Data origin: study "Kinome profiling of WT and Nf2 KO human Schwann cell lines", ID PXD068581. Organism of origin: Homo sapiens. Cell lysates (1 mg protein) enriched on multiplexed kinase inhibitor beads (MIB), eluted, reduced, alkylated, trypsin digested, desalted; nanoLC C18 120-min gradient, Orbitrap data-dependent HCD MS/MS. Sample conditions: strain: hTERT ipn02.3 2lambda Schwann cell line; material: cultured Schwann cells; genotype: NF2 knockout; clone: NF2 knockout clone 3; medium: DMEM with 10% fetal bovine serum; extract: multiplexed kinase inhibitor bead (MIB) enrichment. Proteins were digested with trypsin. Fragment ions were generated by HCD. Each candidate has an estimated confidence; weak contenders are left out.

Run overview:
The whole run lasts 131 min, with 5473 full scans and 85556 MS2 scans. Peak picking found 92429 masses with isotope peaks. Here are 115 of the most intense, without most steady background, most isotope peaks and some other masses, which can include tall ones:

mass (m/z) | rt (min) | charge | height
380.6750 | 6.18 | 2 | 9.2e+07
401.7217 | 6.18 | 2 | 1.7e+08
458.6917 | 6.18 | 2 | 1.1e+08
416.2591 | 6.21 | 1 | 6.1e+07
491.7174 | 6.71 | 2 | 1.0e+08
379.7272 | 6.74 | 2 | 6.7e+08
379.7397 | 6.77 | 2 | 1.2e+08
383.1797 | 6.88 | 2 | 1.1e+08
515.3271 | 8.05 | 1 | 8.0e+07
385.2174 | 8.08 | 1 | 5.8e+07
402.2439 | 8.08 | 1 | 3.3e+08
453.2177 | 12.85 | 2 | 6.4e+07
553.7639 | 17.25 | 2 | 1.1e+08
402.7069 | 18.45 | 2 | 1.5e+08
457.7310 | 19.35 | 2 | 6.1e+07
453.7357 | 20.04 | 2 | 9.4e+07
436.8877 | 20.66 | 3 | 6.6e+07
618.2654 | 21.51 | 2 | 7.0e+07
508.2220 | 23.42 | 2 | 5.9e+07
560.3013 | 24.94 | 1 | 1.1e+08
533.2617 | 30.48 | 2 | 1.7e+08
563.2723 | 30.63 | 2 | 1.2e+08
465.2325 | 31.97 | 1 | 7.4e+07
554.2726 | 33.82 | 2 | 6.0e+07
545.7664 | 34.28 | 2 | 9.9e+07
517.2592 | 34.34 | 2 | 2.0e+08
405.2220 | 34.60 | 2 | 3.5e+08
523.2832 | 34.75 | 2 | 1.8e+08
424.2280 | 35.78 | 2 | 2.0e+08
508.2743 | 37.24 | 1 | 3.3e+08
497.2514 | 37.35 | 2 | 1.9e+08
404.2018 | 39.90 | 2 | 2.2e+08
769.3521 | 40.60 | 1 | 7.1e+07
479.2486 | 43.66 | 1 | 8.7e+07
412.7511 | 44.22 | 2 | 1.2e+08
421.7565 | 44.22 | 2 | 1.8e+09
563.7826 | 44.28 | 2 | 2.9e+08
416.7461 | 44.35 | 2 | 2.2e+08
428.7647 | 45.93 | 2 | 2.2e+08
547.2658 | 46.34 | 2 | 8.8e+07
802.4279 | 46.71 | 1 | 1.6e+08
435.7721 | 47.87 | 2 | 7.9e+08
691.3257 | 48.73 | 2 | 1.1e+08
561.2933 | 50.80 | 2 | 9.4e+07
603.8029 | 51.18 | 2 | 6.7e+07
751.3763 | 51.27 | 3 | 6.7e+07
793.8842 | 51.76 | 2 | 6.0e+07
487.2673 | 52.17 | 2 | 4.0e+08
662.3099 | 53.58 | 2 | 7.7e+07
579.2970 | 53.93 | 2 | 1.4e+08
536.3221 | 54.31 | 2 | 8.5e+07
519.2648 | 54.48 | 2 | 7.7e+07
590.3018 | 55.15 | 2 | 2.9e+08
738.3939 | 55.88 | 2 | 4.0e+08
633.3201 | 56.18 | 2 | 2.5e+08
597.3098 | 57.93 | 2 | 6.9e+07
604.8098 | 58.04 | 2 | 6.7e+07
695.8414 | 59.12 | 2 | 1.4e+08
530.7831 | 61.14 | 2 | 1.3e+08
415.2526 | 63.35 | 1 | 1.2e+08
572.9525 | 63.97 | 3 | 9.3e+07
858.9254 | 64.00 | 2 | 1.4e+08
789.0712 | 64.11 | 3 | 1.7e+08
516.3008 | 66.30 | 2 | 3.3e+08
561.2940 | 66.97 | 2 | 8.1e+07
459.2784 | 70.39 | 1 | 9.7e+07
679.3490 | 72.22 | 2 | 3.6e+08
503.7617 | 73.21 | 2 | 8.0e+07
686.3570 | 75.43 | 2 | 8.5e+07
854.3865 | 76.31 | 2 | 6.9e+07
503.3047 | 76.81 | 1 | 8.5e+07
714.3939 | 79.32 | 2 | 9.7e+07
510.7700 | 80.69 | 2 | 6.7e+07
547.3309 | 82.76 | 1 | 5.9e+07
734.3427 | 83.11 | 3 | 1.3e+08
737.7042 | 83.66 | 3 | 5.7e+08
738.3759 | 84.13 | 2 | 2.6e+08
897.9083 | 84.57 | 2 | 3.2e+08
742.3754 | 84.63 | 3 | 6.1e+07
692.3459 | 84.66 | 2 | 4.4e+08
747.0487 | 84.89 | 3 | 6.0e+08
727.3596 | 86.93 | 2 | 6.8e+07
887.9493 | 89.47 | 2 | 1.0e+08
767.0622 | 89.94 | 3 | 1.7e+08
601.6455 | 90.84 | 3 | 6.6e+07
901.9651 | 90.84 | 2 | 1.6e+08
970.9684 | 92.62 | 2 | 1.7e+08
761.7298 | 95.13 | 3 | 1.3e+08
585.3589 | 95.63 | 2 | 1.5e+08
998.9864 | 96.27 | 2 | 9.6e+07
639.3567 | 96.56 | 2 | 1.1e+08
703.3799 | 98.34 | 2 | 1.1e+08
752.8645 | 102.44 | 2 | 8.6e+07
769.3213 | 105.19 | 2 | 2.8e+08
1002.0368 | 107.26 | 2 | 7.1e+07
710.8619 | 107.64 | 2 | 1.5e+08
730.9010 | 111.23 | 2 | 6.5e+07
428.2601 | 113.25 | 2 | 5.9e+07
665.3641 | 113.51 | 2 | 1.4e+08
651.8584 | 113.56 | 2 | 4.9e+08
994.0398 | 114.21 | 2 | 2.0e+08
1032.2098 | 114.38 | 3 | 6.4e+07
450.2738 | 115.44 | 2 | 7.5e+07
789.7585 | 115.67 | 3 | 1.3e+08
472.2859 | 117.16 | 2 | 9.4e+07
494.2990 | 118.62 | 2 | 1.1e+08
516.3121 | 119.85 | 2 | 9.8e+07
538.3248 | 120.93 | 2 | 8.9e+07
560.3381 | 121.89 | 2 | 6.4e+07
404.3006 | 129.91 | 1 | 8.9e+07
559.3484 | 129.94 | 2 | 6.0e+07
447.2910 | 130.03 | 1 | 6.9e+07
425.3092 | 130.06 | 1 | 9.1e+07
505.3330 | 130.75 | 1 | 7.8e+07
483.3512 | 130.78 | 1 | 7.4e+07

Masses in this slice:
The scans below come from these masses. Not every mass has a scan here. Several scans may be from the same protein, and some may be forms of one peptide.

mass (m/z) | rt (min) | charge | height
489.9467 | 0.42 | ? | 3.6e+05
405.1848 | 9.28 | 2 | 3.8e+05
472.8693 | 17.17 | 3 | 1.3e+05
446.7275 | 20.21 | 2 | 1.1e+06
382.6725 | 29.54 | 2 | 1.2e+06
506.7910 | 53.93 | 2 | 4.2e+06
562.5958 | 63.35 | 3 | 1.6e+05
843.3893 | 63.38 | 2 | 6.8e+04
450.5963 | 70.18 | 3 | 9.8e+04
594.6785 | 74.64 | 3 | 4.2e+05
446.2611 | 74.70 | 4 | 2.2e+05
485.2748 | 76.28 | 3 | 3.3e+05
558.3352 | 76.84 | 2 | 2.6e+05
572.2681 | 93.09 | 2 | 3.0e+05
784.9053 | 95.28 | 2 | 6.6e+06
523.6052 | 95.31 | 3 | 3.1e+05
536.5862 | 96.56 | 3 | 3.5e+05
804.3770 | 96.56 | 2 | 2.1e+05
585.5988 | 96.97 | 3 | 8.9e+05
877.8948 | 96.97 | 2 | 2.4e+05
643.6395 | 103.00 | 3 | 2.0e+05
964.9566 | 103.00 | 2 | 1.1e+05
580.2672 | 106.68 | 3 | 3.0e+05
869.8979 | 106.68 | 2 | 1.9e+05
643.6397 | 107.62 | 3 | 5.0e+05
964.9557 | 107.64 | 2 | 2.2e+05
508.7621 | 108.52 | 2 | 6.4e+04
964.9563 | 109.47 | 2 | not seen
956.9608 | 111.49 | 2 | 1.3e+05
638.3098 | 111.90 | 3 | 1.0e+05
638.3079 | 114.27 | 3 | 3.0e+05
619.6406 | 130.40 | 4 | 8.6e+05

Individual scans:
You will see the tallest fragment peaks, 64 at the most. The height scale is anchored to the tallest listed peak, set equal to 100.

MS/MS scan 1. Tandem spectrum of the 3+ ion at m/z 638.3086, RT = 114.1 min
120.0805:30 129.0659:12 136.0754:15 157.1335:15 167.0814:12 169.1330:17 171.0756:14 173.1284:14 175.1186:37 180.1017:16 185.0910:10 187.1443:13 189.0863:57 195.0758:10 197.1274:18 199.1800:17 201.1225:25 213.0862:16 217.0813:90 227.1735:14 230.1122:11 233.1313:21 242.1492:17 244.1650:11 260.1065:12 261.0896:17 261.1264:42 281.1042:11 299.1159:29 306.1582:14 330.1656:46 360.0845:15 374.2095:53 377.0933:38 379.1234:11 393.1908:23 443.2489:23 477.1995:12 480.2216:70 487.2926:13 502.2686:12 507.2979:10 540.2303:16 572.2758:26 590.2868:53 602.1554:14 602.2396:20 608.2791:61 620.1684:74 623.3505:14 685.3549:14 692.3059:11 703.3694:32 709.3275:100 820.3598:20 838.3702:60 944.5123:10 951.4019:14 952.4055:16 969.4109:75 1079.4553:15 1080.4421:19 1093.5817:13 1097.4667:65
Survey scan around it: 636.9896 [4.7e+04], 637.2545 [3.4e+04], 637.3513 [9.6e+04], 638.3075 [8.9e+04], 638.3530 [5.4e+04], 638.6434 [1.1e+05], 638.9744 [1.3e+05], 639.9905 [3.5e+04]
Interpreted peaks:
* 175.1186 = y1
* 189.0863 = a2
* 199.1800 = internal LL-CO
* 217.0813 = b2
* 227.1735 = internal LL
* 230.1122 = internal TQ
* 233.1313 = internal LM[Oxidation]-CO
* 242.1492 = internal IQ
* 260.1065 = internal QM
* 261.0896 = internal ME
* 261.1264 = internal LM[Oxidation]
* 306.1582 = y2
* 330.1656 = b3
* 374.2095 = internal LLM[Oxidation]
* 393.1908 = y3
* 443.2489 = b4
* 480.2216 = y4
* 487.2926 = internal LLM[Oxidation]I
* 502.2686 = internal M[Oxidation]IIQ
* 540.2303 = y9-H2O(2+)
* 572.2758 = b5-H2O
* 590.2868 = b5
* 608.2791 = y5
* 685.3549 = b6-H2O
* 692.3059 = y6-NH3
* 703.3694 = b6
* 709.3275 = y6
* 820.3598 = y7-H2O
* 838.3702 = y7
* 944.5123 = b8
* 951.4019 = y8-H2O
* 952.4055 = y8-H2O M+1
* 969.4109 = y8
* 1079.4553 = y9-H2O
* 1080.4421 = y9-NH3
* 1097.4667 = y9
Match: SELLM[Oxidation]IIQMETQSSMR (prob. 99%)
Source protein: Importin-5 (IPO5, O00410)

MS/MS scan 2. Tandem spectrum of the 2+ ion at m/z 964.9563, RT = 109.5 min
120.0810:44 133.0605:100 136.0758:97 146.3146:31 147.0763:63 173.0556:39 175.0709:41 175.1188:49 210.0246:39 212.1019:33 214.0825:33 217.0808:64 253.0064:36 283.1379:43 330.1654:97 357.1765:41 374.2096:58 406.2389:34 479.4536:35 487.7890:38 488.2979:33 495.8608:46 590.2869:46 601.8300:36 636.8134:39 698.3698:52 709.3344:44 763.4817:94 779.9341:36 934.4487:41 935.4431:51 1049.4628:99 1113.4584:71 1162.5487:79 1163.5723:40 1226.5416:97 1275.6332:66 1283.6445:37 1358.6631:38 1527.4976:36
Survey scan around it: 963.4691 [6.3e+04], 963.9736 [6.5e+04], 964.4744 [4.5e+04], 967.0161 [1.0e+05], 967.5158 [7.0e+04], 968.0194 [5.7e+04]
Against scan 1, the neutral mass is about 15.99 Da heavier. The peaks in common include scan 1's b2, b3, b5, y1 and y6. Shifted by that mass: that scan's y9 to 1113.4584.
Interpreted peaks:
* 175.1188 = y1
* 217.0808 = b2
* 330.1654 = b3
* 374.2096 = internal LLM[Oxidation]
* 590.2869 = b5
* 709.3344 = y6
* 1049.4628 = y9-CH4SO
* 1113.4584 = y9
* 1162.5487 = y10-CH4SO
* 1226.5416 = y10
* 1275.6332 = y11-CH4SO
Match: SELLM[Oxidation]IIQM[Oxidation]ETQSSMR (prob. 90%)
Source protein: Importin-5 (IPO5, O00410)

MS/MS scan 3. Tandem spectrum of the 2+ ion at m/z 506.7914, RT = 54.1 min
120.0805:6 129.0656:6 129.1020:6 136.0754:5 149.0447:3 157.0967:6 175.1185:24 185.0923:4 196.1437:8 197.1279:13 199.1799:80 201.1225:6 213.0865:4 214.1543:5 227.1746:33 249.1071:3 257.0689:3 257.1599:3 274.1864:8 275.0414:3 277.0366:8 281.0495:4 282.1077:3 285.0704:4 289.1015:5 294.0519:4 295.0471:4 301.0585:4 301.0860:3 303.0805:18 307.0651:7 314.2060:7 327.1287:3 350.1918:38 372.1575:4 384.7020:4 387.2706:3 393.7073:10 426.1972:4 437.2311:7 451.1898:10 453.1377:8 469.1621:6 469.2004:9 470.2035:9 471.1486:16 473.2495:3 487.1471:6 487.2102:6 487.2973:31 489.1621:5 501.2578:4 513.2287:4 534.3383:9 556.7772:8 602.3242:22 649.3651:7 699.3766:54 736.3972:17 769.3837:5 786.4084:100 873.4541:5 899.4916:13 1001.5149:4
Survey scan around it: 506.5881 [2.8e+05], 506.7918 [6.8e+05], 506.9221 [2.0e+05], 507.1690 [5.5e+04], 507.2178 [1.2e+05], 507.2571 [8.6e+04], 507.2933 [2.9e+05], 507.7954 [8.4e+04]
Interpreted peaks:
* 157.0967 = internal SP-CO
* 175.1185 = y1
* 185.0923 = internal SP
* 199.1799 = a2
* 201.1225 = internal LS
* 213.0865 = internal PD
* 227.1746 = b2
* 257.1599 = y2-NH3
* 274.1864 = y2
* 314.2060 = b3
* 327.1287 = internal PDN
* 350.1918 = y6(2+)
* 384.7020 = y7-H2O(2+)
* 393.7073 = y7(2+)
* 426.1972 = internal PDNV
* 487.2973 = y4
* 602.3242 = y5
* 699.3766 = y6
* 769.3837 = y7-NH3
* 786.4084 = y7
* 899.4916 = y8
Match: LLSPDNVVR (prob. 99%)
Source protein: Importin-5 (IPO5, O00410)

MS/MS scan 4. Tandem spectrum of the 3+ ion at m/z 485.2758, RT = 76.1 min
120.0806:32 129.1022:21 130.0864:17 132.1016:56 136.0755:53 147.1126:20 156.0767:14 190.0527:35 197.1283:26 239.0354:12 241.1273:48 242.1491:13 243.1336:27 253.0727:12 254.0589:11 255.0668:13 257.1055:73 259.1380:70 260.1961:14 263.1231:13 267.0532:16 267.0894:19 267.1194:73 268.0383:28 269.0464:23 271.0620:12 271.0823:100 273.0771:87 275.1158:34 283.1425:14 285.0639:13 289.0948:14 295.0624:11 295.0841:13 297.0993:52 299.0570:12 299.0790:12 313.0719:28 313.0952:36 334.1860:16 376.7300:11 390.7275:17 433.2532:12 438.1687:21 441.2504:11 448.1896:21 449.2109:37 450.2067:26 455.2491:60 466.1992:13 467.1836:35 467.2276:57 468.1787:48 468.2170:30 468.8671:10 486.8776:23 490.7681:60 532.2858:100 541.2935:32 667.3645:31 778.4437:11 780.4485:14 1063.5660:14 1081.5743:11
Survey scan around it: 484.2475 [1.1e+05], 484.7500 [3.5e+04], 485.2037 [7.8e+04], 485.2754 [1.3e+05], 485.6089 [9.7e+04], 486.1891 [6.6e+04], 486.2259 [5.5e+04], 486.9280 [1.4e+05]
Interpreted peaks:
* 132.1016 = y1
* 136.0755 = imm(Y)
* 242.1491 = y2-H2O
* 243.1336 = y2-NH3
* 334.1860 = b5(2+)
* 390.7275 = b6(2+)
* 433.2532 = b3
* 455.2491 = b7(2+)
* 490.7681 = b8(2+)
* 532.2858 = b9-H2O(2+)
* 541.2935 = b9(2+)
* 667.3645 = b5
* 780.4485 = b6
* 1063.5660 = b9-H2O
* 1081.5743 = b9
Match: YLRPHLEATLQL (prob. 99%)
Source protein: Importin-5 (IPO5, O00410)

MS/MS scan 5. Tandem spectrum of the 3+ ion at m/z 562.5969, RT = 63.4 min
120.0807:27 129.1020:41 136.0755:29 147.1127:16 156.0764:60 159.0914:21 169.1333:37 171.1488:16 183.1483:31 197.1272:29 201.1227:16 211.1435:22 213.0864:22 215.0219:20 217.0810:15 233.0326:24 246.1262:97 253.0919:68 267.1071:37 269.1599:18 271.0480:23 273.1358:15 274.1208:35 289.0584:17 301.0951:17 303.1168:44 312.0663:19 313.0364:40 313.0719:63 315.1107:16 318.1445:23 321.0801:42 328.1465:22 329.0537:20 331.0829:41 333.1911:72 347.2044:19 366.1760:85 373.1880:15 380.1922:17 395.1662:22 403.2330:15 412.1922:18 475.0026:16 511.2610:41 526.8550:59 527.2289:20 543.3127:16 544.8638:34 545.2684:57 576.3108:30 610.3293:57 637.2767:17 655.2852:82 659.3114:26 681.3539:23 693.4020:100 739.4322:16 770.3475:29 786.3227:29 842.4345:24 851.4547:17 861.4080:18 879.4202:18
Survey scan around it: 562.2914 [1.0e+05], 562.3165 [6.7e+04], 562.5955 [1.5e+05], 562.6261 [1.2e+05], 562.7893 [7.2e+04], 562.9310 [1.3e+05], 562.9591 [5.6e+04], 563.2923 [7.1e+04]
Interpreted peaks:
* 129.1020 = y1-H2O
* 147.1127 = y1
* 159.0914 = imm(W)
* 267.1071 = b2
* 273.1358 = y4(2+)
* 328.1465 = b5(2+)
* 333.1911 = y2
* 373.1880 = internal QML
* 380.1922 = b3
* 527.2289 = b4
* 545.2684 = y4
* 637.2767 = b5-H2O
* 655.2852 = b5
* 659.3114 = y5
* 770.3475 = b12(2+)
* 786.3227 = b6
Match: EHIM[Oxidation]QMLQNPDWK (prob. 99%)
Source protein: Importin-5 (IPO5, O00410)

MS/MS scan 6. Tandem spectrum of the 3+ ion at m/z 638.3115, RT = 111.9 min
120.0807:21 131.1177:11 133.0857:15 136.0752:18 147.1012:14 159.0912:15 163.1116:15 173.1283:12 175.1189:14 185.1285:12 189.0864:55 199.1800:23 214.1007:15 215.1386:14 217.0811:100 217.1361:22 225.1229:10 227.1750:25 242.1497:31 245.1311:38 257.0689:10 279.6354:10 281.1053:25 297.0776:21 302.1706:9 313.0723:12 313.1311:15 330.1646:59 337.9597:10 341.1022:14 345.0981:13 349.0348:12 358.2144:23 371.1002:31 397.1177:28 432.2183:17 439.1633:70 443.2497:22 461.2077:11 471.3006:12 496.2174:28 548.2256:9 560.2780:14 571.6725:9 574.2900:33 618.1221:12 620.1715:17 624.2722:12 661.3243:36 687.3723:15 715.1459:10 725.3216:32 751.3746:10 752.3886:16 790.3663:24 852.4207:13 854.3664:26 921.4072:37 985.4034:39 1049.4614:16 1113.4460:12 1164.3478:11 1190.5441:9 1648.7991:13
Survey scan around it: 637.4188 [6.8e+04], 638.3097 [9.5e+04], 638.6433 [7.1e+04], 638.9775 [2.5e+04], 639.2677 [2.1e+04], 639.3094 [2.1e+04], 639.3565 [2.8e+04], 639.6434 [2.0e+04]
The same precursor as scan 1, but 2 min earlier. A modification may sit on another residue here, which would move the fragments between the two sites. Shared peaks include that scan's b2, b3, b4 and y1.
Interpreted peaks:
* 175.1189 = y1
* 189.0864 = a2
* 217.0811 = b2
* 302.1706 = a3
* 330.1646 = b3
* 358.2144 = internal LLM
* 432.2183 = y4-CH4SO
* 443.2497 = b4
* 471.3006 = internal LLMI
* 496.2174 = y4
* 548.2256 = y9-H2O(2+)
* 560.2780 = y5-CH4SO
* 574.2900 = b5
* 624.2722 = y5
* 661.3243 = y6-CH4SO
* 687.3723 = b6
* 725.3216 = y6
* 790.3663 = y7-CH4SO
* 854.3664 = y7
* 921.4072 = y8-CH4SO
* 985.4034 = y8
* 1049.4614 = y9-CH4SO
Match: SELLMIIQMETQSSM[Oxidation]R (prob. 99%)
Source protein: Importin-5 (IPO5, O00410)

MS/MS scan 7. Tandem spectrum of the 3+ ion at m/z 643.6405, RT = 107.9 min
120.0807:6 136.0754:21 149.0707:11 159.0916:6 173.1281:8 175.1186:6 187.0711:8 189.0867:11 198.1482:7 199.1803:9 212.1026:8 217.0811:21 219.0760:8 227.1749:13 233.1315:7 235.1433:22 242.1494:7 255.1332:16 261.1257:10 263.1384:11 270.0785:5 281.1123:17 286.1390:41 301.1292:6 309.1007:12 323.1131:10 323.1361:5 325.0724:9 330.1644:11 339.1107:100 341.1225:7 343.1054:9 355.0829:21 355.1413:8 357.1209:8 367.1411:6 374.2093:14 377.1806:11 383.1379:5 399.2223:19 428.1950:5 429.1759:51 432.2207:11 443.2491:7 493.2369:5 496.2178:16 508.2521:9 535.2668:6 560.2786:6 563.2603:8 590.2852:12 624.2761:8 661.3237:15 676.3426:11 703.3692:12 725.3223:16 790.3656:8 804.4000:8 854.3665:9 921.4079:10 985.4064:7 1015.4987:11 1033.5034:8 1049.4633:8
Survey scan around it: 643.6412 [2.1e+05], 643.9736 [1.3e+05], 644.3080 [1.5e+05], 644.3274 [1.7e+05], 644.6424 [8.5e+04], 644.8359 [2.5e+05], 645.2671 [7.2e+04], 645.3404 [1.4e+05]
Same neutral mass as scan 2, at another charge, but 2 min earlier. A modification may sit on another residue here, which would move the fragments between the two sites. The peaks in common include scan 2's b2, b3, b5 and y1.
Interpreted peaks:
* 175.1186 = y1
* 189.0867 = a2
* 217.0811 = b2
* 330.1644 = b3
* 432.2207 = y4-CH4SO
* 443.2491 = b4
* 496.2178 = y4
* 560.2786 = y5-CH4SO
* 590.2852 = b5
* 624.2761 = y5
* 661.3237 = y6-CH4SO
* 703.3692 = b6
* 725.3223 = y6
* 790.3656 = y7-CH4SO
* 854.3665 = y7
* 921.4079 = y8-CH4SO
* 985.4064 = y8
* 1049.4633 = y9-CH4SO
Match: SELLM[Oxidation]IIQMETQSSM[Oxidation]R (prob. 99%)
Source protein: Importin-5 (IPO5, O00410)

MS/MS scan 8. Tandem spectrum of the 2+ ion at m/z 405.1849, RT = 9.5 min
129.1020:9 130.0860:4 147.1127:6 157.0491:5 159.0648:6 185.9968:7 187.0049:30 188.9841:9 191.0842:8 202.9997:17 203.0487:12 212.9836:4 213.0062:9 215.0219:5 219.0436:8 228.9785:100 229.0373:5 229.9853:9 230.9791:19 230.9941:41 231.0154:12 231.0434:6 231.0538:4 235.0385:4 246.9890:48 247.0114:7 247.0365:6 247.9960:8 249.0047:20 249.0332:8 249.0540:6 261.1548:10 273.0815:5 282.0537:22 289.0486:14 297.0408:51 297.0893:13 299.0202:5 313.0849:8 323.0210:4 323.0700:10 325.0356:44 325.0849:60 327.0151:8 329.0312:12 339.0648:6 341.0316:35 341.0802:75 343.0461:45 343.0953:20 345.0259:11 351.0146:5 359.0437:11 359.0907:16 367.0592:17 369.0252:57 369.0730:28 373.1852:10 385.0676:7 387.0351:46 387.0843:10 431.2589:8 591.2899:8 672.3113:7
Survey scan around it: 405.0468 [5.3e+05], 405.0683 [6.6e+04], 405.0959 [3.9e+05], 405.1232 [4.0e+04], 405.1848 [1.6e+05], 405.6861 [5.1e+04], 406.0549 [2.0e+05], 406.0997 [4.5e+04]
Interpreted peaks:
* 129.1020 = y1-H2O
* 130.0860 = y1-NH3
* 147.1127 = y1
* 191.0842 = a2
* 261.1548 = y3
* 373.1852 = p-CH4SO(2+)
* 431.2589 = y5
* 591.2899 = y6
Match: M[Oxidation]AC[Carbamidomethyl]GLGGK (prob. 90%)
Source protein: Importin-5 (IPO5, O00410)

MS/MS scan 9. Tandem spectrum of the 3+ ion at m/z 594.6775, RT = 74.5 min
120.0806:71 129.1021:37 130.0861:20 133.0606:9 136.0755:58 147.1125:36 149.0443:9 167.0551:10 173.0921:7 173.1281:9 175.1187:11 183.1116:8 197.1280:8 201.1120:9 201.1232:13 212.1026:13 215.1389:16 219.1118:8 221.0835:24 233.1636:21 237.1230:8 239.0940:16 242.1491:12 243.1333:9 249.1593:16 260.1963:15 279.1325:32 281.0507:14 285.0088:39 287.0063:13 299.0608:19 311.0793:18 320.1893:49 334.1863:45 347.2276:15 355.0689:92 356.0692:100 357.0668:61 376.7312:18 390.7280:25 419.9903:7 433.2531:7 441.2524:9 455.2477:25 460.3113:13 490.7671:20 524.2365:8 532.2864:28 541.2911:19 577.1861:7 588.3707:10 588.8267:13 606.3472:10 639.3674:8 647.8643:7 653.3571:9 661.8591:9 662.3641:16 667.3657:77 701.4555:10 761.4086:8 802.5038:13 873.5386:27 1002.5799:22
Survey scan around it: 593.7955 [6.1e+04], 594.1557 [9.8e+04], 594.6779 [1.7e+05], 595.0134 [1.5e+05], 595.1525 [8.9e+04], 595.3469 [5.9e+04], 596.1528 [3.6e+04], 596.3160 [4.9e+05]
Against scan 4, this peptide measures about 328.21 Da heavier. Recurring here: that scan's b3, b5, b5(2+), b6(2+), b7(2+), b8(2+) and b9(2+). Moved by the same mass: that scan's y1 to 460.3113 (y4 here).
Interpreted peaks:
* 129.1021 = y1-H2O
* 130.0861 = y1-NH3
* 136.0755 = imm(Y)
* 147.1125 = y1
* 249.1593 = a2
* 260.1963 = y2
* 334.1863 = b5(2+)
* 347.2276 = y3
* 390.7280 = b6(2+)
* 433.2531 = b3
* 455.2477 = b7(2+)
* 460.3113 = y4
* 490.7671 = b8(2+)
* 532.2864 = b9-H2O(2+)
* 541.2911 = b9(2+)
* 588.3707 = y5
* 588.8267 = b10-H2O(2+)
* 639.3674 = a5
* 661.8591 = b11(2+)
* 667.3657 = b5
* 701.4555 = y6
* 802.5038 = y7
* 873.5386 = y8
* 1002.5799 = y9
Match: YLRPHLEATLQLSLK (prob. 99%)
Source protein: Importin-5 (IPO5, O00410)

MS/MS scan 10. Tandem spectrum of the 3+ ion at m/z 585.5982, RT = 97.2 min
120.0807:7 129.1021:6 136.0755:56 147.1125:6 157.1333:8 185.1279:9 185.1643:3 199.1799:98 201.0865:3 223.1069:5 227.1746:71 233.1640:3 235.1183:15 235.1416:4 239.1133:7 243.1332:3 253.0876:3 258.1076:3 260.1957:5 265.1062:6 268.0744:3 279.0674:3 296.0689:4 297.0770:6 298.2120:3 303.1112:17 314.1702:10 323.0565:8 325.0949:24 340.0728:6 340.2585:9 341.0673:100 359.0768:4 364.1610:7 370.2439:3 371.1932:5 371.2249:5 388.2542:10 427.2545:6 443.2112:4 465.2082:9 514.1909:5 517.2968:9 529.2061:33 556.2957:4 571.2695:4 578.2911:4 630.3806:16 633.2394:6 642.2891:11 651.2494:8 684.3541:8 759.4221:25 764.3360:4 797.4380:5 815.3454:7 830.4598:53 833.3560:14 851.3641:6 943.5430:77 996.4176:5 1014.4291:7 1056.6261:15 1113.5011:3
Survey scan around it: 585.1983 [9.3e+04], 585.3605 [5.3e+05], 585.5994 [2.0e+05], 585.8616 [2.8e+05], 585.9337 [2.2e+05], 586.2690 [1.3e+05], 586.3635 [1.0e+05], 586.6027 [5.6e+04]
Interpreted peaks:
* 136.0755 = imm(Y)
* 235.1183 = b2
* 239.1133 = y2-CH4SO
* 265.1062 = y4(2+)
* 303.1112 = y2
* 364.1610 = internal PEH
* 465.2082 = y4-CH4SO
* 514.1909 = internal PWDD
* 529.2061 = y4
* 578.2911 = y5-CH4SO
* 633.2394 = b5-H2O
* 642.2891 = y5
* 651.2494 = b5
* 764.3360 = b6
* 833.3560 = b7-H2O
* 851.3641 = b7
* 996.4176 = b8-H2O
* 1014.4291 = b8
* 1113.5011 = b9
Match: HPWDDISYVLPEHM[Oxidation] (prob. 99%)
Source protein: ATP-citrate synthase (ACLY, P53396)

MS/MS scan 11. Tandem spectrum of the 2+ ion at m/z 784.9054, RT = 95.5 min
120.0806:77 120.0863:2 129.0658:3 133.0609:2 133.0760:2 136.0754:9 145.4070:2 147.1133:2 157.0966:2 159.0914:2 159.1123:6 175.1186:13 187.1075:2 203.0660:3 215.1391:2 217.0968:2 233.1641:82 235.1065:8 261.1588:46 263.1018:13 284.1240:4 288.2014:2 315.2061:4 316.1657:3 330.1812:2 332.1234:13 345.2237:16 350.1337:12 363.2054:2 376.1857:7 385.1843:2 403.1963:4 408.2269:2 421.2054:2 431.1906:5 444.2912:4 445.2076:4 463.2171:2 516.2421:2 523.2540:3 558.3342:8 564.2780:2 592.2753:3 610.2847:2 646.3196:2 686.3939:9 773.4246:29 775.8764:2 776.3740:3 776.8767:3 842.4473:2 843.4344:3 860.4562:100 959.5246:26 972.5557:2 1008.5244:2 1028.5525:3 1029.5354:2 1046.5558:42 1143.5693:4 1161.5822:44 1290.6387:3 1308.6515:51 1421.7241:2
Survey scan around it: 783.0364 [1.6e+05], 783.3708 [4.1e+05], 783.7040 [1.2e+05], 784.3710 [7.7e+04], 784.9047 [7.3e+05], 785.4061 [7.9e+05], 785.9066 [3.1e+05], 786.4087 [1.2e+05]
Interpreted peaks:
* 120.0806 = imm(F)
* 157.0966 = internal VG
* 159.1123 = internal SV-CO
* 175.1186 = y1
* 187.1075 = internal SV
* 203.0660 = internal DS
* 233.1641 = a2
* 235.1065 = internal FD-CO
* 261.1588 = b2
* 263.1018 = internal FD
* 288.2014 = y2
* 332.1234 = internal FDS-H2O
* 345.2237 = y3
* 350.1337 = internal FDS
* 376.1857 = internal LFD
* 408.2269 = b3
* 444.2912 = y4
* 463.2171 = internal LFDS
* 523.2540 = b4
* 558.3342 = y5
* 592.2753 = b5-H2O
* 610.2847 = b5
* 646.3196 = y12-NH3(2+)
* 686.3939 = y6
* 773.4246 = y7
* 842.4473 = y8-H2O
* 843.4344 = y8-NH3
* 860.4562 = y8
* 959.5246 = y9
* 1028.5525 = y10-H2O
* 1029.5354 = y10-NH3
* 1046.5558 = y10
* 1143.5693 = y11-H2O
* 1161.5822 = y11
* 1290.6387 = y12-H2O
* 1308.6515 = y12
* 1421.7241 = y13
Match: FLFDSVSSQNVGLR (prob. 99%)
Source protein: Importin-5 (IPO5, O00410)

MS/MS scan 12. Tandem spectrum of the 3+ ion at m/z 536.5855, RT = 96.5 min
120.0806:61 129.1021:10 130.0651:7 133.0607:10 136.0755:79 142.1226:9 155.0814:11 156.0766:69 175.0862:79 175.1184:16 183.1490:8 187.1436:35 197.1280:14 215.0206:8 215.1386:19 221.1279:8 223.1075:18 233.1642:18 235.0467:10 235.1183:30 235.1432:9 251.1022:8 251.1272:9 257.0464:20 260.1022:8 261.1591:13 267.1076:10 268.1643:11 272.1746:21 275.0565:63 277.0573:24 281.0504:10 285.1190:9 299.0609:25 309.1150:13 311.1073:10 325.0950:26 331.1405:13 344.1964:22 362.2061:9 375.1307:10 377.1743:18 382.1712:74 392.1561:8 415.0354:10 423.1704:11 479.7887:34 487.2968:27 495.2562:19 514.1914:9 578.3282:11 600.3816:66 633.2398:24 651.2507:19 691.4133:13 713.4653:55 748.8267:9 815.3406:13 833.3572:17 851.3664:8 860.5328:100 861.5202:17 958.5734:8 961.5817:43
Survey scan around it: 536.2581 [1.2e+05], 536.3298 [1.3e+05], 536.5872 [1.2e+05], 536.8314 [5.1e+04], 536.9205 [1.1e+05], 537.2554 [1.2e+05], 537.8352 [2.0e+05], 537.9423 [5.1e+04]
Against scan 10, the neutral mass is about 147.04 Da lighter. The peaks in common include scan 10's b2, b5 and b7. Shifted by that mass: scan 10's y2 to 156.0766 (y1 here), y4 to 382.1712 (y3 here), y5 to 495.2562 (y4 here).
Interpreted peaks:
* 136.0755 = imm(Y)
* 156.0766 = y1
* 235.1183 = b2
* 267.1076 = y2-H2O
* 285.1190 = y2
* 382.1712 = y3
* 495.2562 = y4
* 514.1914 = internal PWDD
* 633.2398 = b5-H2O
* 651.2507 = b5
* 833.3572 = b7-H2O
* 851.3664 = b7
Match: HPWDDISYVLPEH (prob. 99%)
Source protein: ATP-citrate synthase (ACLY, P53396)

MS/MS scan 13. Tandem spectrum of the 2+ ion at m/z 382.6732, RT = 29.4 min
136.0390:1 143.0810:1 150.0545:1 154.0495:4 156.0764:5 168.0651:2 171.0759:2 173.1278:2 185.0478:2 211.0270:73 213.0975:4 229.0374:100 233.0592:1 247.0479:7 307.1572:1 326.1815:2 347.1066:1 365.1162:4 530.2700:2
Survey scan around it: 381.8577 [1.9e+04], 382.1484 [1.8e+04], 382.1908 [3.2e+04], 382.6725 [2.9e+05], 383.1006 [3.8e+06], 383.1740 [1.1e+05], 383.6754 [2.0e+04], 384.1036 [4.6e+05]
Interpreted peaks:
* 156.0764 = y1
* 171.0759 = b2-CH4SO
* 213.0975 = y2
* 326.1815 = y3
* 530.2700 = y5
Match: SM[Oxidation]GFIGH (prob. 80%) or anything else (prob. 20%)
Source protein: ATP-citrate synthase (ACLY, P53396), if the peptide is right

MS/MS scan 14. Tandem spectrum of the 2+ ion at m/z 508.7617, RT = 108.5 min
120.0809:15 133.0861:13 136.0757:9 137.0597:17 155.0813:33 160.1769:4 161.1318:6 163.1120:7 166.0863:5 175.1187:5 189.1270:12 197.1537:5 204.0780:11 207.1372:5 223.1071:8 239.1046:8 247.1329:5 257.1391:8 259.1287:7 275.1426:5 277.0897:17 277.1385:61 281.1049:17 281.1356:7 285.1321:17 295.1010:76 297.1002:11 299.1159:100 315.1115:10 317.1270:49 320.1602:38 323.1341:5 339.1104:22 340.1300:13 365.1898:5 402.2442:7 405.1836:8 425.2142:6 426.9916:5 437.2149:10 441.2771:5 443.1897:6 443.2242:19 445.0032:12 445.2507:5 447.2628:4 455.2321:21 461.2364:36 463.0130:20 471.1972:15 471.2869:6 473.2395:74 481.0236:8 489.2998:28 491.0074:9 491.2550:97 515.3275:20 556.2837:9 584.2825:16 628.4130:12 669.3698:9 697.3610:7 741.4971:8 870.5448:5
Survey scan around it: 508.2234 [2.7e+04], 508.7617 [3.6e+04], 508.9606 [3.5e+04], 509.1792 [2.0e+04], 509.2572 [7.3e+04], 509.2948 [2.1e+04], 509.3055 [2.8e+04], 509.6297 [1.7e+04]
Interpreted peaks:
* 120.0809 = imm(F)
* 166.0863 = y1
* 223.1071 = y2
* 257.1391 = a2
* 285.1321 = b2
* 320.1602 = y3
* 471.1972 = b4
* 556.2837 = a5
* 584.2825 = b5
* 669.3698 = a6
* 697.3610 = b6
Match: HFADLLPGF (prob. 85%) or anything else (prob. 15%)
Source protein: Importin-5 (IPO5, O00410)

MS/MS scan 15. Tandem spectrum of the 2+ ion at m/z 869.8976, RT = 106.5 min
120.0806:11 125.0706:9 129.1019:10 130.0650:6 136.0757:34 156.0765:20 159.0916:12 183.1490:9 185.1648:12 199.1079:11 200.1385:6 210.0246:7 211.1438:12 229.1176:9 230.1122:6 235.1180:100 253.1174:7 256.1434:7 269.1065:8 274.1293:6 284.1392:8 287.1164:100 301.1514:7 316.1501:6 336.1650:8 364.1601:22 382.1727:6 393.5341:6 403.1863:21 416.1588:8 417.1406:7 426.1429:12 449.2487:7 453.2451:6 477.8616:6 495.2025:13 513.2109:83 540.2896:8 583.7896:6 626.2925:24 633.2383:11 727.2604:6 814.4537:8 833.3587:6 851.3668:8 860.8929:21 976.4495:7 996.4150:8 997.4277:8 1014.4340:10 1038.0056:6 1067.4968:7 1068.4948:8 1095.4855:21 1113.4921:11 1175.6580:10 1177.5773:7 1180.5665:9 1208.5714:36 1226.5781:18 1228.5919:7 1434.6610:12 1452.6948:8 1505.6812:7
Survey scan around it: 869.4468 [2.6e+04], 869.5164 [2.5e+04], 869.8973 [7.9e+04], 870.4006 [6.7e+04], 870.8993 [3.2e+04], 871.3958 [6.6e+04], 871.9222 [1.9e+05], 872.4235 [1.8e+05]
Compared with scan 10, the neutral mass is about 15.99 Da lighter. The peaks in common include that scan's b2, b7, b8 and b9. Moved by the same mass: scan 10's y2 to 287.1164, y4 to 513.2109, y5 to 626.2925.
Interpreted peaks:
* 136.0757 = imm(Y)
* 159.0916 = imm(W)
* 183.1490 = internal LP-CO
* 211.1438 = internal LP
* 229.1176 = internal DI
* 235.1180 = b2
* 256.1434 = internal PW-CO
* 269.1065 = y2-H2O
* 284.1392 = internal PW
* 287.1164 = y2
* 316.1501 = internal DIS
* 364.1601 = internal PEH
* 403.1863 = b3-H2O
* 416.1588 = y3
* 417.1406 = internal WDD
* 495.2025 = y4-H2O
* 513.2109 = y4
* 626.2925 = y5
* 633.2383 = b5-H2O
* 833.3587 = b7-H2O
* 851.3668 = b7
* 860.8929 = p-H2O(2+)
* 996.4150 = b8-H2O
* 1014.4340 = b8
* 1095.4855 = b9-H2O
* 1113.4921 = b9
* 1208.5714 = b10-H2O
* 1226.5781 = b10
* 1434.6610 = b12-H2O
Match: HPWDDISYVLPEHM (prob. 99%)
Source protein: ATP-citrate synthase (ACLY, P53396)

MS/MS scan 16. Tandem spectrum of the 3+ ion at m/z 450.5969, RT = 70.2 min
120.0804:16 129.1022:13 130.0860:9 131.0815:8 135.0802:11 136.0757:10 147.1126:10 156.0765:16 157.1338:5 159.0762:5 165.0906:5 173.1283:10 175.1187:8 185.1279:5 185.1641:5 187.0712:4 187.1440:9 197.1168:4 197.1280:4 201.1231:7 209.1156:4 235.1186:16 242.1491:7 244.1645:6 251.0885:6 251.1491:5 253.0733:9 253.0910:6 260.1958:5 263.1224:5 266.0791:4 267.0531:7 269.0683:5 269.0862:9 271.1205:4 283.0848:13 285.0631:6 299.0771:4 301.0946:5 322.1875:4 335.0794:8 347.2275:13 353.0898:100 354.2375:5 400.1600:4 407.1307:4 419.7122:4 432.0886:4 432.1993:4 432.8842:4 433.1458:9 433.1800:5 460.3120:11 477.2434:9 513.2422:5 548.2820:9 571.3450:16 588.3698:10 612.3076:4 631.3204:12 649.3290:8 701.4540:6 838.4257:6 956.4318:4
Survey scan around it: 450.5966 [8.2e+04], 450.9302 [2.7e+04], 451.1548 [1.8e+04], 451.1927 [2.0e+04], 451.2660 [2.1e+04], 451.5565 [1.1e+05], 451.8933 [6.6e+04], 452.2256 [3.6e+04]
Against scan 9, the neutral mass is about 432.24 Da lighter. Shared peaks include scan 9's y1, y2, y3, y4, y5 and y6. Moved by the same mass: scan 9's b5 to 235.1186 (b2 here).
Interpreted peaks:
* 129.1022 = y1-H2O
* 130.0860 = y1-NH3
* 147.1126 = y1
* 235.1186 = b2
* 260.1958 = y2
* 347.2275 = y3
* 460.3120 = y4
* 477.2434 = b4
* 548.2820 = b5
* 571.3450 = y5-NH3
* 588.3698 = y5
* 631.3204 = b6-H2O
* 649.3290 = b6
* 701.4540 = y6
Match: PHLEATLQLSLK (prob. 99%)
Source protein: Importin-5 (IPO5, O00410)

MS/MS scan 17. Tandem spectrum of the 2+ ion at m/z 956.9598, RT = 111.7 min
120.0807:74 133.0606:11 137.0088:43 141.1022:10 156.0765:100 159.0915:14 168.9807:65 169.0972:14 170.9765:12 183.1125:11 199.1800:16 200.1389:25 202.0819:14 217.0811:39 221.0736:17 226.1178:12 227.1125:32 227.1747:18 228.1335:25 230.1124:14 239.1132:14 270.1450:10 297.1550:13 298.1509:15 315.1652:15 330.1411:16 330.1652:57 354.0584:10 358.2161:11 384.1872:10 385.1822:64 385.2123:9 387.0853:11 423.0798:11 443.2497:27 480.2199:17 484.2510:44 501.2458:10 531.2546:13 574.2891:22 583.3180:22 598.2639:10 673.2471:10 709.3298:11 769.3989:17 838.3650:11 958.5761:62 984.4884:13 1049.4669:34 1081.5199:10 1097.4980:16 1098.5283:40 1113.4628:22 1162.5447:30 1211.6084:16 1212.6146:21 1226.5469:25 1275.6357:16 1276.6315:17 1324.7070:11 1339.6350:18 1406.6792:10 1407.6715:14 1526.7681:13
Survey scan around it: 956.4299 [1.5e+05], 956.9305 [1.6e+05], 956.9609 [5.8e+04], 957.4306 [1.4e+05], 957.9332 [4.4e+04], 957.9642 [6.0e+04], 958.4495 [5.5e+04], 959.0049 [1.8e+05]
The same neutral mass as scan 1, in a different charge state, but 2 min earlier. A modification may sit on another residue here, which would move the fragments between the two sites. Shared peaks include that scan's b2, b3, b4, y4, y6 and y7.
Interpreted peaks:
* 217.0811 = b2
* 330.1652 = b3
* 443.2497 = b4
* 480.2199 = y4
* 574.2891 = b5
* 709.3298 = y6
* 838.3650 = y7
* 1049.4669 = y9-CH4SO
* 1113.4628 = y9
* 1162.5447 = y10-CH4SO
* 1226.5469 = y10
* 1275.6357 = y11-CH4SO
* 1276.6315 = y11-CH4SO M+1
* 1339.6350 = y11
* 1406.6792 = y12-CH4SO
* 1407.6715 = y12-CH4SO M+1
Match: SELLMIIQM[Oxidation]ETQSSMR (prob. 99%)
Source protein: Importin-5 (IPO5, O00410)

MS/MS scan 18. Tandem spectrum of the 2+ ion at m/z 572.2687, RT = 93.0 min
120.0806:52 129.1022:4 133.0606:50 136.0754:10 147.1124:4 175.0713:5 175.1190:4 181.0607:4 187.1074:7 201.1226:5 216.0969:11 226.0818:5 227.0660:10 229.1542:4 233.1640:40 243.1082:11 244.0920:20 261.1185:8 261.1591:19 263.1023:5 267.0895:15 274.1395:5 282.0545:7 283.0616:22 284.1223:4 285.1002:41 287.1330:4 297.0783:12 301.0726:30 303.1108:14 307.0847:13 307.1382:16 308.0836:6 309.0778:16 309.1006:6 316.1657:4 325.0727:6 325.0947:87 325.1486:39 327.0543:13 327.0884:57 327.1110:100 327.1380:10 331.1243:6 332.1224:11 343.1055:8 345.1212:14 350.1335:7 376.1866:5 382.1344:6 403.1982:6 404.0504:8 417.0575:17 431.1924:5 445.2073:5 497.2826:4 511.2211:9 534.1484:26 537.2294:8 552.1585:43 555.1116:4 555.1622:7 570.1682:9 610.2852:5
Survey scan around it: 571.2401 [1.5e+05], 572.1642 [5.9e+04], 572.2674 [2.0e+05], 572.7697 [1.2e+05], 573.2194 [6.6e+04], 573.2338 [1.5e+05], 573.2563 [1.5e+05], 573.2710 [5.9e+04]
Relative to scan 11, this peptide measures about 425.27 Da lighter. Shared peaks include scan 11's b2 and b5. Shifted by that mass: scan 11's y5 to 133.0606 (y1 here), y6 to 261.1185 (y2 here).
Interpreted peaks:
* 120.0806 = imm(F)
* 133.0606 = y1
* 233.1640 = a2
* 243.1082 = y2-H2O
* 244.0920 = y2-NH3
* 261.1185 = y2
* 261.1591 = b2
* 331.1243 = y3-NH3
* 610.2852 = b5
Match: FLFDSVSSQN (prob. 75%) or anything else (prob. 25%)
Source protein: Importin-5 (IPO5, O00410), if the peptide is right

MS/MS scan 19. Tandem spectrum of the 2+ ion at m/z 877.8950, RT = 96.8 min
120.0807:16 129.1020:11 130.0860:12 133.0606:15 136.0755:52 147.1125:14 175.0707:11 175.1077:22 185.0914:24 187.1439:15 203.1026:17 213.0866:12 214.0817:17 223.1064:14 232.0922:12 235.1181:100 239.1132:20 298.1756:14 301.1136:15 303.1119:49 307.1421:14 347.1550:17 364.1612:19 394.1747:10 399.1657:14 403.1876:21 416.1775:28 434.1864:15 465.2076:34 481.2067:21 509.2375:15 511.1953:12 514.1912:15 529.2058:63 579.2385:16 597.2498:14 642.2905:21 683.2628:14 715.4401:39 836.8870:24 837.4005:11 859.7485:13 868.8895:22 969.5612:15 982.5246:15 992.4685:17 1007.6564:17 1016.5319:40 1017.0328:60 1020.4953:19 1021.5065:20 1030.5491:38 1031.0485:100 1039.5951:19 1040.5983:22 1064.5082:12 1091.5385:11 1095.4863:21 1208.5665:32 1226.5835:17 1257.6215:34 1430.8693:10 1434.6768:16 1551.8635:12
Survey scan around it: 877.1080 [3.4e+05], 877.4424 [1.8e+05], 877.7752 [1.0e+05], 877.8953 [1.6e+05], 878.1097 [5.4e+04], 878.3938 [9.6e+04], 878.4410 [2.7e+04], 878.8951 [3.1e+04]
Same neutral mass as scan 10, at another charge and at about the same time. Recurring here: that scan's b2, y2, y4 and y5.
Interpreted peaks:
* 136.0755 = imm(Y)
* 235.1181 = b2
* 239.1132 = y2-CH4SO
* 303.1119 = y2
* 364.1612 = internal PEH
* 399.1657 = internal PWD
* 403.1876 = b3-H2O
* 465.2076 = y4-CH4SO
* 511.1953 = y4-H2O
* 514.1912 = internal PWDD
* 529.2058 = y4
* 642.2905 = y5
* 868.8895 = p-H2O(2+)
* 1095.4863 = b9-H2O
* 1208.5665 = b10-H2O
* 1226.5835 = b10
* 1434.6768 = b12-H2O
Match: HPWDDISYVLPEHM[Oxidation] (prob. 65%) or anything else (prob. 35%)
Source protein: ATP-citrate synthase (ACLY, P53396), if the peptide is right

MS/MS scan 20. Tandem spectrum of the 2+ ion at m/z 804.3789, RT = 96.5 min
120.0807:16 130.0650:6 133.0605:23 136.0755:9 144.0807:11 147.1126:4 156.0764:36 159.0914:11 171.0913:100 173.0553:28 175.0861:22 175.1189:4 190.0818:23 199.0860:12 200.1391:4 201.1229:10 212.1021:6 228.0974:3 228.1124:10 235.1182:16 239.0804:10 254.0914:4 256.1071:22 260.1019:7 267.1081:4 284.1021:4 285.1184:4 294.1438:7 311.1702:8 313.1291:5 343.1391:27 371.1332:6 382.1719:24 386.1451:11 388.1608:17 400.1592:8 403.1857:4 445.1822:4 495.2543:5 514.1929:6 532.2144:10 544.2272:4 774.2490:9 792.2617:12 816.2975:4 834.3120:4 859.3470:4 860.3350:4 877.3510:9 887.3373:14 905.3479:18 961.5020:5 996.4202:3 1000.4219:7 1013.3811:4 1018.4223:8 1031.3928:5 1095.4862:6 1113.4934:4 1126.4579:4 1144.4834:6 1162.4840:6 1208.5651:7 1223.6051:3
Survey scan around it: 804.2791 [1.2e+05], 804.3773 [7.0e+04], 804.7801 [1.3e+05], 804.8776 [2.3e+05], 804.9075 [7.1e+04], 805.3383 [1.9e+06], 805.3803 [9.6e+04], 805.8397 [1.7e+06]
Same neutral mass as scan 12, in a different charge state and at about the same time. Shared peaks include scan 12's b2, y1, y2, y3 and y4.
Interpreted peaks:
* 136.0755 = imm(Y)
* 156.0764 = y1
* 159.0914 = imm(W)
* 235.1182 = b2
* 267.1081 = y2-H2O
* 285.1184 = y2
* 382.1719 = y3
* 403.1857 = b3-H2O
* 495.2543 = y4
* 996.4202 = b8-H2O
* 1095.4862 = b9-H2O
* 1113.4934 = b9
* 1208.5651 = b10-H2O
Match: HPWDDISYVLPEH (prob. 85%) or anything else (prob. 15%)
Source protein: ATP-citrate synthase (ACLY, P53396)

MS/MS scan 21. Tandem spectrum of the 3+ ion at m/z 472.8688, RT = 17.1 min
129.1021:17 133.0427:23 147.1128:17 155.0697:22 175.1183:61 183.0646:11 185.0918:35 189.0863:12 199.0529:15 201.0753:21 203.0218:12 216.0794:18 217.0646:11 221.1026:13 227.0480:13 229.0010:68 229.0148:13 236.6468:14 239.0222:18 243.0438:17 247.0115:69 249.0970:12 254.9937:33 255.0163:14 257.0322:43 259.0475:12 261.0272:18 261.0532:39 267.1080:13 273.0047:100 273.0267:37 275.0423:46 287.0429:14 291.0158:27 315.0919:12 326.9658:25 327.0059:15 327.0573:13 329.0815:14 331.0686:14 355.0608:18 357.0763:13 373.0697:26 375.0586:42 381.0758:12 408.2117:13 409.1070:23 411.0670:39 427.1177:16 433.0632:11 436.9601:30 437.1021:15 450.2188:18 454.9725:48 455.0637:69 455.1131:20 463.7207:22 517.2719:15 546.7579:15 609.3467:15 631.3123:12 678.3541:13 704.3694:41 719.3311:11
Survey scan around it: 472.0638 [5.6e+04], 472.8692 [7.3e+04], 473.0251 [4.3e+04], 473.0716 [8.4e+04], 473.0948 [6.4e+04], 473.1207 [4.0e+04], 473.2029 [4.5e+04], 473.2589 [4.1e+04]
Interpreted peaks:
* 133.0427 = a1
* 175.1183 = y1
* 236.6468 = y4(2+)
* 546.7579 = y9-NH3(2+)
* 609.3467 = y5
Match: C[Carbamidomethyl]M[Oxidation]QDQEHPSIR (prob. 30%) or anything else (prob. 70%)
Source protein: Importin-5 (IPO5, O00410), if the peptide is right

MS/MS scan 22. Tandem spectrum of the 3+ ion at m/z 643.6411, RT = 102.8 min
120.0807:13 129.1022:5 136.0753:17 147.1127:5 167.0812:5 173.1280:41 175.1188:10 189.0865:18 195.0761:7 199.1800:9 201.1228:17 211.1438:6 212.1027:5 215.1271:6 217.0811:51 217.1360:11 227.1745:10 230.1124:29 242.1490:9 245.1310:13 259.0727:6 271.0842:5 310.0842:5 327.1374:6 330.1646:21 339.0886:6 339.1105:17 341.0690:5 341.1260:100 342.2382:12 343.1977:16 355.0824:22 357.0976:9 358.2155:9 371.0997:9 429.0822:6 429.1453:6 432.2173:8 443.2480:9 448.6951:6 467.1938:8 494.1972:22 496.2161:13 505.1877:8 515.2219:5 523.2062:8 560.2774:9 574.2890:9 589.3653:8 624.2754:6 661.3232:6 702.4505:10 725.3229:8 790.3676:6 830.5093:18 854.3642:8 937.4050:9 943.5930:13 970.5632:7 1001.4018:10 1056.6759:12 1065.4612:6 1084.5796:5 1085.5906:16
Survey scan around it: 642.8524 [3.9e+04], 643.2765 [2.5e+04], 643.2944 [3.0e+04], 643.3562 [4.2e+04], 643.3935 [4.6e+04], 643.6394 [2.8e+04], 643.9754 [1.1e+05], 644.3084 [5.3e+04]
The same precursor as scan 7, but 5 min earlier. A modification may sit on another residue here, which would move the fragments between the two sites. Shared peaks include that scan's b2, b3, b4, y1, y4, y5, y6 and y7.
Interpreted peaks:
* 175.1188 = y1
* 189.0865 = a2
* 217.0811 = b2
* 330.1646 = b3
* 358.2155 = internal LLM
* 432.2173 = y4-CH4SO
* 443.2480 = b4
* 496.2161 = y4
* 560.2774 = y5-CH4SO
* 574.2890 = b5
* 624.2754 = y5
* 661.3232 = y6-CH4SO
* 725.3229 = y6
* 790.3676 = y7-CH4SO
* 854.3642 = y7
* 937.4050 = y8-CH4SO
* 1001.4018 = y8
* 1065.4612 = y9-CH4SO
Match: SELLMIIQM[Oxidation]ETQSSM[Oxidation]R (prob. 99%)
Source protein: Importin-5 (IPO5, O00410)
Likely also present: TQLIQLSTLLR, charge 2, m/z 643.39; its peaks: b2 230.1124, b3 343.1977, y5 589.3653, y6 702.4505, y7 830.5093, y8 943.5930, y9 1056.6759

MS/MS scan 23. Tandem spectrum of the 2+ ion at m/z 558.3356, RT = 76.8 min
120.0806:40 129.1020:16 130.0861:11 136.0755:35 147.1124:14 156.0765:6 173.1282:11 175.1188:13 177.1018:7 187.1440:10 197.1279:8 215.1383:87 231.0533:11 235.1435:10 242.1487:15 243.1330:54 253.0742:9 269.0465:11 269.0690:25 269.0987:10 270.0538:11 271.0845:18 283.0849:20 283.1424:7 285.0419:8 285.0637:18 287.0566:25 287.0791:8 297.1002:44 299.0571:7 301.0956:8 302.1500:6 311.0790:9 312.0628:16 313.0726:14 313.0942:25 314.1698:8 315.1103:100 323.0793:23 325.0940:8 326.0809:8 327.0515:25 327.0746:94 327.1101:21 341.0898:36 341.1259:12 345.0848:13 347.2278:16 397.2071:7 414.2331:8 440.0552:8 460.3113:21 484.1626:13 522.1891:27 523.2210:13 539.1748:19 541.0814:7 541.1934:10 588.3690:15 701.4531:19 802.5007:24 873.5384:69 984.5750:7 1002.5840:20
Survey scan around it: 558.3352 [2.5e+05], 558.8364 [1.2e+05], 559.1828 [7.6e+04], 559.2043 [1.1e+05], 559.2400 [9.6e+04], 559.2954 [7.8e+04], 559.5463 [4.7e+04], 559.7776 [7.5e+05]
Against scan 16, the neutral mass is about 234.11 Da lighter. Shared peaks include that scan's y1, y3, y4, y5 and y6. Moved by the same mass: that scan's b4 to 243.1330 (b2 here), b5 to 314.1698 (b3 here).
Interpreted peaks:
* 129.1020 = y1-H2O
* 130.0861 = y1-NH3
* 147.1124 = y1
* 215.1383 = a2
* 243.1330 = b2
* 314.1698 = b3
* 347.2278 = y3
* 397.2071 = b4-H2O
* 414.2331 = internal ATLQ
* 460.3113 = y4
* 588.3690 = y5
* 701.4531 = y6
* 802.5007 = y7
* 873.5384 = y8
* 984.5750 = y9-H2O
* 1002.5840 = y9
Match: LEATLQLSLK (prob. 99%)
Source protein: Importin-5 (IPO5, O00410)

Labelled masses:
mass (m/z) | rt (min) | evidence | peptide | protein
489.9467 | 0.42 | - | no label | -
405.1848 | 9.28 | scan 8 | M[Oxidation]AC[Carbamidomethyl]GLGGK | IPO5
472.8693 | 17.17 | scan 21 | C[Carbamidomethyl]M[Oxidation]QDQEHPSIR (only a guess) | IPO5, if the peptide is right
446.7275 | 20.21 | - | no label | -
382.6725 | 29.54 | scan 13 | SM[Oxidation]GFIGH (uncertain) | ACLY, if the peptide is right
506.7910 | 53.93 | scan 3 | LLSPDNVVR | IPO5
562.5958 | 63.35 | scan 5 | EHIM[Oxidation]QMLQNPDWK | IPO5
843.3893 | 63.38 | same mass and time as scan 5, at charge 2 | EHIM[Oxidation]QMLQNPDWK | IPO5
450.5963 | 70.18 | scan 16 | PHLEATLQLSLK | IPO5
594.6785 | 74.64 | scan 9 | YLRPHLEATLQLSLK | IPO5
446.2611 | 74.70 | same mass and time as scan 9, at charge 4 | YLRPHLEATLQLSLK | IPO5
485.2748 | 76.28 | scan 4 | YLRPHLEATLQL | IPO5
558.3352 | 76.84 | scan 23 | LEATLQLSLK | IPO5
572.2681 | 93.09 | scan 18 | FLFDSVSSQN (uncertain) | IPO5, if the peptide is right
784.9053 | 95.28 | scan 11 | FLFDSVSSQNVGLR | IPO5
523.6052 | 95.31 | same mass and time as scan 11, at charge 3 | FLFDSVSSQNVGLR | IPO5
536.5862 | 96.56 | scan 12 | HPWDDISYVLPEH | ACLY
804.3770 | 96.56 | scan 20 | HPWDDISYVLPEH | ACLY
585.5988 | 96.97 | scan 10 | HPWDDISYVLPEHM[Oxidation] | ACLY
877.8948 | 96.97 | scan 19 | HPWDDISYVLPEHM[Oxidation] (uncertain) | ACLY, if the peptide is right
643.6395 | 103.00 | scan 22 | SELLMIIQM[Oxidation]ETQSSM[Oxidation]R | IPO5
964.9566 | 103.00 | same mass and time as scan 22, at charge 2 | SELLMIIQM[Oxidation]ETQSSM[Oxidation]R | IPO5
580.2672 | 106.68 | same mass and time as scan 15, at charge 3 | HPWDDISYVLPEHM | ACLY
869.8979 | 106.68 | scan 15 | HPWDDISYVLPEHM | ACLY
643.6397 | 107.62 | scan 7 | SELLM[Oxidation]IIQMETQSSM[Oxidation]R | IPO5
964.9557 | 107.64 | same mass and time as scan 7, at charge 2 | SELLM[Oxidation]IIQMETQSSM[Oxidation]R | IPO5
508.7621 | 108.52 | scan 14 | HFADLLPGF | IPO5
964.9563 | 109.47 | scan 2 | SELLM[Oxidation]IIQM[Oxidation]ETQSSMR | IPO5
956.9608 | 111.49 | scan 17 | SELLMIIQM[Oxidation]ETQSSMR | IPO5
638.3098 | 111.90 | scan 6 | SELLMIIQMETQSSM[Oxidation]R | IPO5
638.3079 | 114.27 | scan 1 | SELLM[Oxidation]IIQMETQSSMR | IPO5
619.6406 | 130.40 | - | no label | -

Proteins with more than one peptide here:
- Scans 1, 2, 3, 4, 5, 6, 7, 8, 9, 11, 14, 16, 17, 22 and 23: 10 peptides of Importin-5 (IPO5, O00410). These scans cover residues 18-26, 91-106, 135-148, 213-221, 250-264, 346-353 and 361-373 of its 1097 residues. Scans 18 and 21 may belong here too.
- Scans 10, 12, 15 and 20: 2 peptides of ATP-citrate synthase (ACLY, P53396). These scans cover residues 1086-1099 of its 1101 residues. Scans 13 and 19 may belong here too.